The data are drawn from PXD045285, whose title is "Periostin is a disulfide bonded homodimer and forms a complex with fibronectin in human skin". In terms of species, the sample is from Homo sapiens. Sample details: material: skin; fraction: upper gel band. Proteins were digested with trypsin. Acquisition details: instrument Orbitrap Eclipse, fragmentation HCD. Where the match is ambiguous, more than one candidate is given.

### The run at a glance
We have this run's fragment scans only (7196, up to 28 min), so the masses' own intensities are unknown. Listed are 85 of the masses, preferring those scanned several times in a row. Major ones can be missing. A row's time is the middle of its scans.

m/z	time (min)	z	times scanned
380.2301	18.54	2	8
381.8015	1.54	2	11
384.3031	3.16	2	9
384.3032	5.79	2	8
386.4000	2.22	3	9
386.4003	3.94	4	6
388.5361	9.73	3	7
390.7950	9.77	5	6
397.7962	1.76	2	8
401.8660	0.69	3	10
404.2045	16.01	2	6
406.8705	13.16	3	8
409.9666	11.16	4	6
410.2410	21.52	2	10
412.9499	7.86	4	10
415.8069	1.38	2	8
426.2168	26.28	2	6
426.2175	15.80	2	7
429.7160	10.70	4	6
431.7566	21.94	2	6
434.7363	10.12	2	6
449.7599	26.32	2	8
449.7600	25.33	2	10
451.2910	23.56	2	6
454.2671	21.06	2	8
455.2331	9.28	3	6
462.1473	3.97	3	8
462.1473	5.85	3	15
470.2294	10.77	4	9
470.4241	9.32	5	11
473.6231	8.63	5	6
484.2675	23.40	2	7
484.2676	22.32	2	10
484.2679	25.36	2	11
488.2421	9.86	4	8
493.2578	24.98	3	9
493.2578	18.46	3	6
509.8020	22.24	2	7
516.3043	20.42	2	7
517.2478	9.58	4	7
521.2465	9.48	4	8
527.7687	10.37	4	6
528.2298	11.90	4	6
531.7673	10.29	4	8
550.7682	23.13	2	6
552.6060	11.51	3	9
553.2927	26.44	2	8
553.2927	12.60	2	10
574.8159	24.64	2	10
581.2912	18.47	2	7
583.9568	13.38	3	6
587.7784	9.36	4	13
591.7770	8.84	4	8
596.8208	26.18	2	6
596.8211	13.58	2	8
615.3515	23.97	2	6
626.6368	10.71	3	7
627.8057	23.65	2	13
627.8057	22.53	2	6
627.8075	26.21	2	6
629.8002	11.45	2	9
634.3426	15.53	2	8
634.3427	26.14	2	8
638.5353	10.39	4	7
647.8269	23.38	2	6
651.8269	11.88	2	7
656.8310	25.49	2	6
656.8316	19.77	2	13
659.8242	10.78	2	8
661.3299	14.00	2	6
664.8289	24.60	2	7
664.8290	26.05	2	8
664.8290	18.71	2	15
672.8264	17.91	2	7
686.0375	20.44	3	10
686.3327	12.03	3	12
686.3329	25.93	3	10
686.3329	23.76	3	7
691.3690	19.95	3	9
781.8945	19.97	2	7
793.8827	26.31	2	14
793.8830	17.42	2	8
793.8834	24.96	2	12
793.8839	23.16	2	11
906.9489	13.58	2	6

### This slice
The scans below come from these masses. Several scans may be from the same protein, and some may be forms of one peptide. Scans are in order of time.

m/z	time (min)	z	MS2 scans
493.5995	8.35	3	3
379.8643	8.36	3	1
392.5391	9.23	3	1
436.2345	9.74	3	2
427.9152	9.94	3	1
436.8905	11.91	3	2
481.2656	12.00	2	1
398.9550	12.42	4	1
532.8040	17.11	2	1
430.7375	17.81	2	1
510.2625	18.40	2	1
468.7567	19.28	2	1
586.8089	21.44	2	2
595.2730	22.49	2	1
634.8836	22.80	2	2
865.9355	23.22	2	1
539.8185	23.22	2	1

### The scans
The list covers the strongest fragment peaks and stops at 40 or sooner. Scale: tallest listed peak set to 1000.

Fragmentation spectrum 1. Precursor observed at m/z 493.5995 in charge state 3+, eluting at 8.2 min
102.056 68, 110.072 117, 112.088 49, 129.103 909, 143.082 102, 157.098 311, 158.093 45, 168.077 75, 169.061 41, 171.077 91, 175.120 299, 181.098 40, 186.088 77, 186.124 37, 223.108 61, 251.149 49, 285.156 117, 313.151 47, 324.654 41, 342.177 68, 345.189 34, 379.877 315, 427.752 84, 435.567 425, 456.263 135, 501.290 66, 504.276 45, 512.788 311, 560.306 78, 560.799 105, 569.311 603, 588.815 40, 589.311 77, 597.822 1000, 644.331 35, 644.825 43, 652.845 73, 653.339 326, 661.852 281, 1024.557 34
What each peak is: 112.09 -> R-NH3 immonium; 129.10 -> a2; 143.08 -> internal-GP(ox)-CO; 157.10 -> b2; 158.09 -> y1-NH3; 171.08 -> internal-GP(ox); 175.12 -> y1; 186.09 -> internal-QG; 186.12 -> internal-GK; 251.15 -> y4²⁺; 285.16 -> b3; 342.18 -> b4; 427.75 -> y8²⁺; 456.26 -> y9²⁺; 501.29 -> y4; 504.28 -> y10-NH3²⁺; 512.79 -> y10²⁺; 560.80 -> y11-NH3²⁺; 569.31 -> y11²⁺; 589.31 -> y12-NH3²⁺; 597.82 -> y12²⁺; 644.33 -> b14-NH3²⁺; 652.85 -> b14²⁺; 653.34 -> y13-NH3²⁺; 661.85 -> y13²⁺
Best candidate: GVQGP(ox)P(ox)GPAGKP(ox)GRR - favoured

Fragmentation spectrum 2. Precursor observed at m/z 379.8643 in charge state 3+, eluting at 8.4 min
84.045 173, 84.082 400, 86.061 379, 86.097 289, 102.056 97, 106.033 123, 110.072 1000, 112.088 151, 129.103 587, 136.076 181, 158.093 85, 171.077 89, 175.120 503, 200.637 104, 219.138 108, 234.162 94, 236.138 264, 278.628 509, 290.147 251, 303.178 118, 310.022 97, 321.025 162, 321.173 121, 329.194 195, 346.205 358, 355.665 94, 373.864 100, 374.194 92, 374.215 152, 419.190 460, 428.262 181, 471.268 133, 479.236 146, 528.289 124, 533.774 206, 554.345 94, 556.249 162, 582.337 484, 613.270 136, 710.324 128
What each peak is: 84.05 -> E-H2O immonium; 102.06 -> E immonium; 110.07 -> H immonium; 112.09 -> R-NH3 immonium; 158.09 -> y1-NH3; 175.12 -> y1; 278.63 -> y4²⁺; 290.15 -> y2; 329.19 -> b3; 355.67 -> y6²⁺; 373.86 -> parent-H2O³⁺; 419.19 -> y3; 428.26 -> b4; 533.77 -> y9²⁺; 554.35 -> a6; 556.25 -> y4; 582.34 -> b6; 613.27 -> y5; 710.32 -> y6
Best candidate: ATRVPGHEDR - secure

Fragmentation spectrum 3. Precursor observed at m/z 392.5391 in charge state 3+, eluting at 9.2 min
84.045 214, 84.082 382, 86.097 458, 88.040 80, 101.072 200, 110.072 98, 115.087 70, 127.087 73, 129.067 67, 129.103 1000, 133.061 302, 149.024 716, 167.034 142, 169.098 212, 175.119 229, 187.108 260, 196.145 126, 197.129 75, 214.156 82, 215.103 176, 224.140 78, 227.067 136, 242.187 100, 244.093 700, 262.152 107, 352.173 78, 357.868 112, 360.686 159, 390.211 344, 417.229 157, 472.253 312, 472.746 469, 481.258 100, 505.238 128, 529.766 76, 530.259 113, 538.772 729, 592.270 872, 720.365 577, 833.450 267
What each peak is: 84.05 -> Q-NH3 immonium; 84.08 -> K-NH3 immonium; 86.10 -> L/I immonium; 88.04 -> D immonium; 101.07 -> Q immonium; 175.12 -> y1; 187.11 -> a2; 215.10 -> b2; 242.19 -> internal-LK; 244.09 -> internal-DQ; 262.15 -> y2; 352.17 -> y6-NH3²⁺; 360.69 -> y6²⁺; 390.21 -> y3; 417.23 -> y7²⁺; 472.25 -> y8-H2O²⁺; 472.75 -> y8-NH3²⁺; 481.26 -> y8²⁺; 505.24 -> y4; 529.77 -> y9-H2O²⁺; 530.26 -> y9-NH3²⁺; 538.77 -> y9²⁺; 592.27 -> y5; 720.37 -> y6; 833.45 -> y7
Best candidate: VDQLKSDQSR - secure

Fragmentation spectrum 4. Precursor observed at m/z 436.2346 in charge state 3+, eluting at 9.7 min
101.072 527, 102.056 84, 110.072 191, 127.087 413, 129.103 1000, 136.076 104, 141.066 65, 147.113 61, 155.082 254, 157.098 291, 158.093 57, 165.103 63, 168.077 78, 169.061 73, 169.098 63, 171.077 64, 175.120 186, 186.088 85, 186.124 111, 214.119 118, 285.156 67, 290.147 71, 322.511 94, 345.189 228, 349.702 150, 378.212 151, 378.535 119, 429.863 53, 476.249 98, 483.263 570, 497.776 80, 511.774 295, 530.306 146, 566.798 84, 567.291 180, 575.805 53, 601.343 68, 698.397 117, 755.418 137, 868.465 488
What each peak is: 101.07 -> Q immonium; 127.09 -> internal-GP-CO; 129.10 -> a2; 155.08 -> internal-GP; 157.10 -> b2; 158.09 -> y1-NH3; 169.10 -> internal-PA; 171.08 -> internal-P(ox)G; 175.12 -> y1; 186.09 -> internal-QG; 186.12 -> internal-GK; 285.16 -> b3; 345.19 -> y3; 349.70 -> y7²⁺; 378.21 -> y8²⁺; 483.26 -> y10²⁺; 511.77 -> y11²⁺; 530.31 -> y5; 566.80 -> b13²⁺; 567.29 -> y12-NH3²⁺; 575.81 -> y12²⁺; 601.34 -> y6; 698.40 -> y7; 755.42 -> y8; 868.47 -> y9
Best candidate: GVQGPP(ox)GPAGKP(ox)GR - favoured

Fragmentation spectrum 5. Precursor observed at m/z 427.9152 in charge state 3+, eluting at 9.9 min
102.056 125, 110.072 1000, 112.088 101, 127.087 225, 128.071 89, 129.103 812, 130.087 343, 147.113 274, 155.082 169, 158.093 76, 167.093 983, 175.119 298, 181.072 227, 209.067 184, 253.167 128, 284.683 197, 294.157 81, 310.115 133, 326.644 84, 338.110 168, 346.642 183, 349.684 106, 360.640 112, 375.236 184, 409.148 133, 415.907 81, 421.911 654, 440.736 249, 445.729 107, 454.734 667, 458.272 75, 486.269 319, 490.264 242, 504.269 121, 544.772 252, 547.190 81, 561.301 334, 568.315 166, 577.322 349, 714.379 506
What each peak is: 102.06 -> E immonium; 110.07 -> H immonium; 112.09 -> R-NH3 immonium; 127.09 -> b2-NH3²⁺; 129.10 -> y1-H2O; 130.09 -> y1-NH3; 147.11 -> y1; 253.17 -> b2-NH3; 284.68 -> y4²⁺; 294.16 -> internal-H(cam)V; 310.12 -> internal-DH(cam); 421.91 -> parent-H2O³⁺; 445.73 -> b7-H2O²⁺; 454.73 -> b7²⁺; 458.27 -> a4; 486.27 -> b4; 504.27 -> b8²⁺; 568.32 -> b9²⁺; 714.38 -> b6
Best candidate: LRSEIDH(cam)VKK - probable; else LRSEIDHVK(cam)K - outside chance
The site of the modification is ambiguous.

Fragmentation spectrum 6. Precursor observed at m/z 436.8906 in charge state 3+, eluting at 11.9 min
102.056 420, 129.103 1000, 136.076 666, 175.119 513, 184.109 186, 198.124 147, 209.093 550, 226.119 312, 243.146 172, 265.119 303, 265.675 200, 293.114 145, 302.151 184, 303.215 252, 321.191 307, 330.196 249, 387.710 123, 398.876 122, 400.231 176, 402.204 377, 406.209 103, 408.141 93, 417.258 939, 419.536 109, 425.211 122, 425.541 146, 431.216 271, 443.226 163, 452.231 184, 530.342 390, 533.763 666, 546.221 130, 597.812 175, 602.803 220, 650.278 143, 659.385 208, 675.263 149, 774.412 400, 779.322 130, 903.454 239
What each peak is: 102.06 -> E immonium; 136.08 -> Y immonium; 175.12 -> y1; 226.12 -> b2-NH3; 243.15 -> b2; 265.12 -> internal-YE-CO; 265.68 -> y4²⁺; 293.11 -> internal-YE; 303.22 -> y2; 321.19 -> y5-H2O²⁺; 330.20 -> y5²⁺; 387.71 -> y6²⁺; 398.88 -> y9³⁺; 400.23 -> y3-NH3; 406.21 -> b3; 408.14 -> internal-YED; 417.26 -> y3; 431.22 -> parent-NH3³⁺; 443.23 -> y7-H2O²⁺; 452.23 -> y7²⁺; 530.34 -> y4; 533.76 -> y8²⁺; 597.81 -> y9²⁺; 650.28 -> b5; 659.39 -> y5; 774.41 -> y6; 779.32 -> b6; 903.45 -> y7
Best candidate: NKYEDEINKR - secure

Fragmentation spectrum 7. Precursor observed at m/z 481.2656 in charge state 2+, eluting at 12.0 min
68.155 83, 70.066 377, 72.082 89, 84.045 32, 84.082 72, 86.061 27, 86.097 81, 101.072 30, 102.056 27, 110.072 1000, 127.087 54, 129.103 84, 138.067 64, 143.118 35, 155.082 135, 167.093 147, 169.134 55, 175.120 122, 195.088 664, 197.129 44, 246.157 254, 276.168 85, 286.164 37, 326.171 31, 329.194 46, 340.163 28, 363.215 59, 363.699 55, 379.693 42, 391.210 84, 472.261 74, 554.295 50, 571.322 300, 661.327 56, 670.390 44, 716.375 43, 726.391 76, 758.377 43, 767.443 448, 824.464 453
What each peak is: 70.07 -> P immonium; 72.08 -> V immonium; 84.05 -> E-H2O immonium; 102.06 -> E immonium; 110.07 -> H immonium; 127.09 -> internal-GP-CO; 155.08 -> internal-GP; 167.09 -> a2; 169.13 -> internal-PV-CO; 175.12 -> y1; 195.09 -> b2; 197.13 -> internal-PV; 246.16 -> y2; 286.16 -> y5²⁺; 326.17 -> internal-PVE; 363.22 -> a4; 391.21 -> b4; 472.26 -> parent-H2O²⁺; 554.30 -> y5-NH3; 571.32 -> y5; 670.39 -> y6; 716.38 -> b7; 767.44 -> y7; 824.46 -> y8
Best candidate: HGPVPVEAR - secure

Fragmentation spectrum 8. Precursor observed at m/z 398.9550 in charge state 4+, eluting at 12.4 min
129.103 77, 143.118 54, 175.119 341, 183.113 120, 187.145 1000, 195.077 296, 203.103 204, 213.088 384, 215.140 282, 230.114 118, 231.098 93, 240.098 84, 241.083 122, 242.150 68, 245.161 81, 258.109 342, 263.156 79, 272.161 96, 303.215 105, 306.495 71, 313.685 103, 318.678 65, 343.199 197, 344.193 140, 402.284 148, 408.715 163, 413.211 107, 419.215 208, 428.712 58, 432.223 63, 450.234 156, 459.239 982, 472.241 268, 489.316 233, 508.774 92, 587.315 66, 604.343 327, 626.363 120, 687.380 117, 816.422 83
What each peak is: nothing assigned
Best candidate: no reliable match

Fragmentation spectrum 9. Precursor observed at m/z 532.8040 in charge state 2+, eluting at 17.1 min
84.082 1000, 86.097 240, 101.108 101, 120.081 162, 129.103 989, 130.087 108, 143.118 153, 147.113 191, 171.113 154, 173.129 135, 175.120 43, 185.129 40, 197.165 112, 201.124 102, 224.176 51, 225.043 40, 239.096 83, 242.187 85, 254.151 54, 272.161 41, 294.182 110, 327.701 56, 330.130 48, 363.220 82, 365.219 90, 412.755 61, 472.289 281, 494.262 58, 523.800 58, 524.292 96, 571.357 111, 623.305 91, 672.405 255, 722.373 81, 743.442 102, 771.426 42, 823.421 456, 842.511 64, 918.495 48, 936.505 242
What each peak is: 84.08 -> K-NH3 immonium; 86.10 -> L/I immonium; 101.11 -> a1; 120.08 -> F immonium; 129.10 -> y1-H2O; 130.09 -> y1-NH3; 147.11 -> y1; 224.18 -> b2-H2O; 242.19 -> b2; 294.18 -> y2; 330.13 -> internal-EEA; 365.22 -> y3; 494.26 -> y4; 523.80 -> parent-H2O²⁺; 524.29 -> parent-NH3²⁺; 623.31 -> y5; 722.37 -> y6; 771.43 -> b7; 823.42 -> y7; 918.50 -> b8; 936.51 -> y8
Best candidate: KLTVEEAFK - secure

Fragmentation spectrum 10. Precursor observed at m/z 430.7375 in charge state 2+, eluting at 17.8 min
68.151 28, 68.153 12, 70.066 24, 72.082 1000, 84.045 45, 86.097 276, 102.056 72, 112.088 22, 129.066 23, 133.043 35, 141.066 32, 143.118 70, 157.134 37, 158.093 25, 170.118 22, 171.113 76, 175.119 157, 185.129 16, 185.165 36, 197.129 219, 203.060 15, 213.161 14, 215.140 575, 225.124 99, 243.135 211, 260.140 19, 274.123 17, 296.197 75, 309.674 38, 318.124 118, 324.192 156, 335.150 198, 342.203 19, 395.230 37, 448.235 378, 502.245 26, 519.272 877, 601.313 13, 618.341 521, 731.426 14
What each peak is: 72.08 -> V immonium; 84.05 -> E-H2O immonium; 86.10 -> L/I immonium; 102.06 -> a1; 112.09 -> R-NH3 immonium; 133.04 -> C(cam) immonium; 143.12 -> internal-VA-CO; 157.13 -> internal-AL-CO; 158.09 -> y1-NH3; 171.11 -> internal-VA; 175.12 -> y1; 185.13 -> internal-AL; 185.17 -> internal-LV-CO; 213.16 -> internal-LV; 215.14 -> a2; 225.12 -> b2-H2O; 243.14 -> b2; 260.14 -> y4²⁺; 274.12 -> internal-LC(cam); 309.67 -> y5²⁺; 318.12 -> y2-NH3; 324.19 -> b3-H2O; 335.15 -> y2; 342.20 -> b3; 395.23 -> b4-H2O; 448.24 -> y3; 502.25 -> y4-NH3; 519.27 -> y4; 601.31 -> y5-NH3; 618.34 -> y5; 731.43 -> y6
Best candidate: ELVALC(cam)R - secure

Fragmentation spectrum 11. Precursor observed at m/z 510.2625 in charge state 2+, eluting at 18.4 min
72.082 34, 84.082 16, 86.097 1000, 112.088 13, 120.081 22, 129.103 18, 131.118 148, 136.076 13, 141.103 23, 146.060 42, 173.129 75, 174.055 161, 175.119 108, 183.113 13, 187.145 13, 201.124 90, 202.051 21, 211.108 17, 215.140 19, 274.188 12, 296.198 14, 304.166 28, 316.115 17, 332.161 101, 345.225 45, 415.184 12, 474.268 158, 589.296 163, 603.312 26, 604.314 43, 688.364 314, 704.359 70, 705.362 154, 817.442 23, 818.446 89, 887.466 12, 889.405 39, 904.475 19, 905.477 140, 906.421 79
What each peak is: 72.08 -> V immonium; 86.10 -> L/I immonium; 112.09 -> R-NH3 immonium; 175.12 -> y1; 274.19 -> y2; 304.17 -> a2; 316.12 -> internal-DEA; 332.16 -> b2; 345.23 -> y3; 415.18 -> internal-VDEA; 474.27 -> y4; 589.30 -> y5; 688.36 -> y6; 889.41 -> y7-NH3
Best candidate: LW(diox)VDEAVR - probable

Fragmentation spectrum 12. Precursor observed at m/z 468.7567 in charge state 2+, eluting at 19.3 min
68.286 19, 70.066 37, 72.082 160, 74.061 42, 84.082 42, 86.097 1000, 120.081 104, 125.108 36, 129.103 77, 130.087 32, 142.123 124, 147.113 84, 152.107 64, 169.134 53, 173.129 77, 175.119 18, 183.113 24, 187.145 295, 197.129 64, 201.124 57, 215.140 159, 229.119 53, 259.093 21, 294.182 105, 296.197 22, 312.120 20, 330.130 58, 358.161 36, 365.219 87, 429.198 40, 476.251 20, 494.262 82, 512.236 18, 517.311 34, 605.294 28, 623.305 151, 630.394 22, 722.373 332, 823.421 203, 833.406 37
Against scan 9, the neutral mass is about 128.09 Da lighter. Shared peaks include scan 9's y1, y2, y3, y4, y5, y6 and y7.
What each peak is: 72.08 -> V immonium; 74.06 -> T immonium; 84.08 -> K-NH3 immonium; 86.10 -> L/I immonium; 120.08 -> F immonium; 129.10 -> y1-H2O; 130.09 -> y1-NH3; 147.11 -> y1; 173.13 -> internal-TV-CO; 183.11 -> internal-TV-H2O; 187.15 -> a2; 197.13 -> b2-H2O; 201.12 -> internal-TV; 215.14 -> b2; 229.12 -> internal-VE; 259.09 -> internal-EE; 294.18 -> y2; 296.20 -> b3-H2O; 312.12 -> internal-EEA-H2O; 330.13 -> internal-EEA; 358.16 -> internal-VEE; 365.22 -> y3; 429.20 -> internal-VEEA; 476.25 -> y4-H2O; 494.26 -> y4; 605.29 -> y5-H2O; 623.31 -> y5; 722.37 -> y6; 823.42 -> y7
Best candidate: LTVEEAFK - secure

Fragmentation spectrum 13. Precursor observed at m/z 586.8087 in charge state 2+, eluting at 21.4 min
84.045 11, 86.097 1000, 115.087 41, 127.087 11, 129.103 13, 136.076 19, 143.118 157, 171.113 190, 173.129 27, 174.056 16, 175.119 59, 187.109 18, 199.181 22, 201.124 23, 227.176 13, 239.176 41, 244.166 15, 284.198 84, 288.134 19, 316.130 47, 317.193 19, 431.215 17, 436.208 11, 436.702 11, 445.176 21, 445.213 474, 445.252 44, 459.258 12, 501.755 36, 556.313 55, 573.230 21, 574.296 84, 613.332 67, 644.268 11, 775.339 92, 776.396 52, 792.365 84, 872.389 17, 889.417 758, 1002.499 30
What each peak is: 84.05 -> E-H2O immonium; 86.10 -> L/I immonium; 143.12 -> a2; 171.11 -> b2; 175.12 -> y1; 199.18 -> internal-LI-CO; 227.18 -> internal-LI; 284.20 -> b3; 288.13 -> internal-PW(diox)-CO; 316.13 -> internal-PW(diox); 317.19 -> y3; 436.21 -> y7-H2O²⁺; 436.70 -> y7-NH3²⁺; 445.18 -> internal-PW(diox)E; 445.21 -> y7²⁺; 445.25 -> y4; 501.76 -> y8²⁺; 573.23 -> internal-PW(diox)EQ; 574.30 -> y5; 644.27 -> internal-PW(diox)EQA; 775.34 -> y6-NH3; 792.37 -> y6; 872.39 -> y7-NH3; 889.42 -> y7; 1002.50 -> y8
Best candidate: GLIPW(diox)EQAAR - probable

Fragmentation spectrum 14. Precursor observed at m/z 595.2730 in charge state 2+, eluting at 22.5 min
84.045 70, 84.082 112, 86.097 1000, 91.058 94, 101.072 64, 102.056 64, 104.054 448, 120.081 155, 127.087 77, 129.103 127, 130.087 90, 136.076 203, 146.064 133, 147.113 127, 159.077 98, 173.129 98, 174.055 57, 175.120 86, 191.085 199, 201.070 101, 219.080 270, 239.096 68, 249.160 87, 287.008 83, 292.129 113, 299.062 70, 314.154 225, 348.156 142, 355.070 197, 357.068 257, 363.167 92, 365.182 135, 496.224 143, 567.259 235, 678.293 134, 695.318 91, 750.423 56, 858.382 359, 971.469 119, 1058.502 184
What each peak is: 84.05 -> Q-NH3 immonium; 84.08 -> K-NH3 immonium; 86.10 -> L/I immonium; 101.07 -> Q immonium; 104.05 -> M immonium; 129.10 -> y1-H2O; 130.09 -> y1-NH3; 136.08 -> Y immonium; 147.11 -> y1; 191.09 -> a2; 201.07 -> b2-H2O; 219.08 -> b2; 292.13 -> internal-YQ; 314.15 -> b3-H2O; 363.17 -> internal-YQA; 365.18 -> y2; 496.22 -> y3; 567.26 -> y4; 678.29 -> y5-NH3; 695.32 -> y5; 858.38 -> y6; 971.47 -> y7; 1058.50 -> y8
Best candidate: MSIYQAMW(diox)K - probable

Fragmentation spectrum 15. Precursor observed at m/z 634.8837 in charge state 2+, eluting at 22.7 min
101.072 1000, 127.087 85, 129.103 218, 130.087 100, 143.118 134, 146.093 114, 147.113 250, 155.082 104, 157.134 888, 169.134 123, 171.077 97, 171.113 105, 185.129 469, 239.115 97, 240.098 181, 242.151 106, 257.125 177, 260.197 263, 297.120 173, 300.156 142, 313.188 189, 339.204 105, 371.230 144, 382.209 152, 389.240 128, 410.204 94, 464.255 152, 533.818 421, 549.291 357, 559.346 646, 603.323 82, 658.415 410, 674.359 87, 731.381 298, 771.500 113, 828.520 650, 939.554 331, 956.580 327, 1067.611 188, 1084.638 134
What each peak is: 101.07 -> Q immonium; 129.10 -> y1-H2O; 130.09 -> y1-NH3; 143.12 -> internal-GL-CO; 147.11 -> y1; 157.13 -> a2; 171.11 -> internal-GL; 185.13 -> b2; 242.15 -> internal-LQ; 257.13 -> internal-QQ; 260.20 -> y2; 300.16 -> internal-GLE; 313.19 -> b3; 371.23 -> y3-H2O; 389.24 -> y3; 533.82 -> y10-H2O²⁺; 559.35 -> y5; 658.42 -> y6; 771.50 -> y7; 828.52 -> y8; 939.55 -> y9-NH3; 956.58 -> y9; 1067.61 -> y10-NH3; 1084.64 -> y10
Best candidate: ALQQGLVGLELK - secure

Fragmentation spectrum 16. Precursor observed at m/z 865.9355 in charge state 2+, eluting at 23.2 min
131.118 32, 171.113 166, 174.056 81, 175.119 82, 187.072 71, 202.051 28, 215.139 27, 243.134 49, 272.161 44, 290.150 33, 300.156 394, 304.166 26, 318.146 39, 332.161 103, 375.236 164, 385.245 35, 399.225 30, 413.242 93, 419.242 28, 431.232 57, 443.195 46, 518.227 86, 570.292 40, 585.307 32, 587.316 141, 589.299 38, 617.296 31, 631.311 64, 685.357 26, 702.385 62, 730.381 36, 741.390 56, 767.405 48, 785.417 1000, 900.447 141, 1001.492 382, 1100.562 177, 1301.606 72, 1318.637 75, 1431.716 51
What each peak is: 171.11 -> b2; 175.12 -> y1; 187.07 -> internal-GE; 215.14 -> internal-EL-CO; 243.13 -> internal-EL; 272.16 -> a3; 290.15 -> internal-W(diox)V-CO; 300.16 -> b3; 304.17 -> internal-LW(diox)-CO; 318.15 -> internal-W(diox)V; 332.16 -> internal-LW(diox); 375.24 -> y3; 385.25 -> a4; 413.24 -> b4; 431.23 -> internal-LW(diox)V; 518.23 -> internal-GELW(diox); 570.29 -> y5-NH3; 587.32 -> y5; 631.31 -> b5; 702.39 -> a6; 730.38 -> b6; 767.41 -> y7-H2O; 785.42 -> y7; 900.45 -> y8; 1001.49 -> y9; 1100.56 -> y10; 1301.61 -> y11-NH3; 1318.64 -> y11; 1431.72 -> y12
Best candidate: LGELW(diox)VTDPTPDSLR - probable

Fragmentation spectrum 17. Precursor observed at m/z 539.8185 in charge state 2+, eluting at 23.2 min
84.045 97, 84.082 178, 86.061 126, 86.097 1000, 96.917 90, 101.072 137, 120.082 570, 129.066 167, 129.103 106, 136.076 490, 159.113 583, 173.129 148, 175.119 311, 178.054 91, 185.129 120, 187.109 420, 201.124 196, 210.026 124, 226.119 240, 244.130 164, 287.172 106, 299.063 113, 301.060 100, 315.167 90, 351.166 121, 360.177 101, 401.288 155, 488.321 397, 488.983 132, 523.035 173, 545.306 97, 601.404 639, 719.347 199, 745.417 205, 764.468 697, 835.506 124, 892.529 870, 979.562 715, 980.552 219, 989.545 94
What each peak is: 86.10 -> L/I immonium; 101.07 -> internal-GA-CO; 129.07 -> internal-GA; 136.08 -> Y immonium; 159.11 -> a2; 173.13 -> internal-LS-CO; 175.12 -> y1; 187.11 -> b2; 201.12 -> internal-LS; 226.12 -> b3-H2O; 244.13 -> b3; 287.17 -> a4; 315.17 -> b4; 401.29 -> y3; 488.32 -> y4; 601.40 -> y5; 764.47 -> y6; 835.51 -> y7; 892.53 -> y8; 979.56 -> y9
Best candidate: VSGAYLSLLR - secure

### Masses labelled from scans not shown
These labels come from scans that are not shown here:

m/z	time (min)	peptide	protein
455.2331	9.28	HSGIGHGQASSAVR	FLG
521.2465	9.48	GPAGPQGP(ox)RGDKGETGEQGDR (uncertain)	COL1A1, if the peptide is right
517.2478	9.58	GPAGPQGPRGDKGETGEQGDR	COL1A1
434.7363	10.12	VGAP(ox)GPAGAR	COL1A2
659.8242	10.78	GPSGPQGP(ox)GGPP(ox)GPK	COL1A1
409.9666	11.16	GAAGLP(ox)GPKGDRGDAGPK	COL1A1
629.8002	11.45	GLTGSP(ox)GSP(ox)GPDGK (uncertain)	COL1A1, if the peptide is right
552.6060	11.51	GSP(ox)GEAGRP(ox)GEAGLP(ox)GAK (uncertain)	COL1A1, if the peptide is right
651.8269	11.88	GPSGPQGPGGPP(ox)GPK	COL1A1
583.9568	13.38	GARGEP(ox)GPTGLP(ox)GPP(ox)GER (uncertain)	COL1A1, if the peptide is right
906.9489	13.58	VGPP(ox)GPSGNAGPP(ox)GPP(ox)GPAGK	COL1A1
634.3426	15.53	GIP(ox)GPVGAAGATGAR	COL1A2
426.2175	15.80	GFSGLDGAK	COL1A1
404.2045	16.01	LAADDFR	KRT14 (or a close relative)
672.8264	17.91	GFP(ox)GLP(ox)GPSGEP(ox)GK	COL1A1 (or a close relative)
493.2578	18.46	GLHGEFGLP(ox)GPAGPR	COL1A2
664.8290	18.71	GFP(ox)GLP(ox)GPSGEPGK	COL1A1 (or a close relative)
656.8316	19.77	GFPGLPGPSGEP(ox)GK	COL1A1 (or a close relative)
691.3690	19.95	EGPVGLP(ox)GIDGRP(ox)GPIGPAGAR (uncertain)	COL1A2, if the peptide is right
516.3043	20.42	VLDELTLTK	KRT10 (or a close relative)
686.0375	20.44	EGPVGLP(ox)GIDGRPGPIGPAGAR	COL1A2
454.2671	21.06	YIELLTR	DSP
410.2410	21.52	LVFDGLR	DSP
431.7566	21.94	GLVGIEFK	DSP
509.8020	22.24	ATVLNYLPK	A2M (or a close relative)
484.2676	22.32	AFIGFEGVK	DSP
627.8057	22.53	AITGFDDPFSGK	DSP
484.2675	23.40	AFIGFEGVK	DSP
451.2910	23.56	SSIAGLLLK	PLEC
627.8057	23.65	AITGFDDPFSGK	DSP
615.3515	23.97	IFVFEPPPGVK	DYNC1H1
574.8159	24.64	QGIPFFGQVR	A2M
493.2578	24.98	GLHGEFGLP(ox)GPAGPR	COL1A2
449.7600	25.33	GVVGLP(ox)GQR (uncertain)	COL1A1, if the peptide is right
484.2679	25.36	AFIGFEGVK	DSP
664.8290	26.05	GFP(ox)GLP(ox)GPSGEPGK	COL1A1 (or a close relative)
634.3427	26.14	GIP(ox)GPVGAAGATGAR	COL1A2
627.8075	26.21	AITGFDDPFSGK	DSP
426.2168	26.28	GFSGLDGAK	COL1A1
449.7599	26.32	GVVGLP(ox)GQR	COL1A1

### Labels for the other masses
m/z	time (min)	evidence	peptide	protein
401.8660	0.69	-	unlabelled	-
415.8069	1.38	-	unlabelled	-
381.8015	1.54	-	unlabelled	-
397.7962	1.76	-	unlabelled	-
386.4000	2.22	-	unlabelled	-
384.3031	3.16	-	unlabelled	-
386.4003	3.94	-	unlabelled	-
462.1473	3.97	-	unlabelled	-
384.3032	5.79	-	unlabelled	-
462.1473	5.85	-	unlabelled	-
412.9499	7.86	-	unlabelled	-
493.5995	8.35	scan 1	GVQGP(ox)P(ox)GPAGKP(ox)GRR (uncertain)	COL5A1, if the peptide is right
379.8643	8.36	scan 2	ATRVPGHEDR	TNXB
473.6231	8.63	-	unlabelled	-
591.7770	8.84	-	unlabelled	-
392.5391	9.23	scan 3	VDQLKSDQSR	KRT1 (or a close relative)
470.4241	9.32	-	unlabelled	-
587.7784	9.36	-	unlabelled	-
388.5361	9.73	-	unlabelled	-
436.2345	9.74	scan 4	GVQGPP(ox)GPAGKP(ox)GR (uncertain)	COL5A1, if the peptide is right
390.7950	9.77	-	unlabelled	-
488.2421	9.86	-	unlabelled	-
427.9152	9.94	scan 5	LRSEIDH(cam)VKK (site uncertain)	KRT6A (or a close relative)
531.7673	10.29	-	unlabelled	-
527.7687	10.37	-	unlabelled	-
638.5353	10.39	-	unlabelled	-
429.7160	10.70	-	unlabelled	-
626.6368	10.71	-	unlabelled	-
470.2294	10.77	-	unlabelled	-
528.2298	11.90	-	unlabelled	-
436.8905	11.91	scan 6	NKYEDEINKR	KRT6A (or a close relative)
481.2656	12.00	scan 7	HGPVPVEAR	TNXB
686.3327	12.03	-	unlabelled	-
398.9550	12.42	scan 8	unlabelled	-
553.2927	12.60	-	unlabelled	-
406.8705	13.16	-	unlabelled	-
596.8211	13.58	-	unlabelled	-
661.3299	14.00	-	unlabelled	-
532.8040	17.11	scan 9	KLTVEEAFK	EPPK1
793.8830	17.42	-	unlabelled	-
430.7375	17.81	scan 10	ELVALC(cam)R	EPPK1
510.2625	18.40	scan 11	LW(diox)VDEAVR	EPPK1
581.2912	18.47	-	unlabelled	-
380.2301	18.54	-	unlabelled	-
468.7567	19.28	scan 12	LTVEEAFK	EPPK1
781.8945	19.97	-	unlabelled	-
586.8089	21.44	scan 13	GLIPW(diox)EQAAR	EPPK1
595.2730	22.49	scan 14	MSIYQAMW(diox)K	EPPK1
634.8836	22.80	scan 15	ALQQGLVGLELK	EPPK1
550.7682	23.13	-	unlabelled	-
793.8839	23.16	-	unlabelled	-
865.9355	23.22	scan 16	LGELW(diox)VTDPTPDSLR	TNXB
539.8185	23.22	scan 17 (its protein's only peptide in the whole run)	VSGAYLSLLR	ABCA12 (rests on one peptide)
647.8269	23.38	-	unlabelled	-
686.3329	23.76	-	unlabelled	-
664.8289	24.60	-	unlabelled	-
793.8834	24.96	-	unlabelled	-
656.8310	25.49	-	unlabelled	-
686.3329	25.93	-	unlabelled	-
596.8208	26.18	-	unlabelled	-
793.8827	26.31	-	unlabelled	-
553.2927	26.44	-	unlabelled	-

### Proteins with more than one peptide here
- Scans 2, 7 and 16: 3 peptides of Tenascin-X (TNXB, P22105). These scans cover residues 1677-1691, 2346-2355 and 3339-3347 of its 4244 residues.
- Scans 5 and 6: 2 peptides of Keratin, type II cytoskeletal 6A (KRT6A, P02538). These scans cover residues 251-260 and 391-400 of its 564 residues. Each could also come from a close relative.
- Scans 9, 10, 11, 12, 13, 14 and 15: 7 peptides of Epiplakin (EPPK1, P58107). These scans cover residues 98-109, 337-344, 1029-1038, 1485-1491, 1622-1630 and 2243-2251 of its 5088 residues.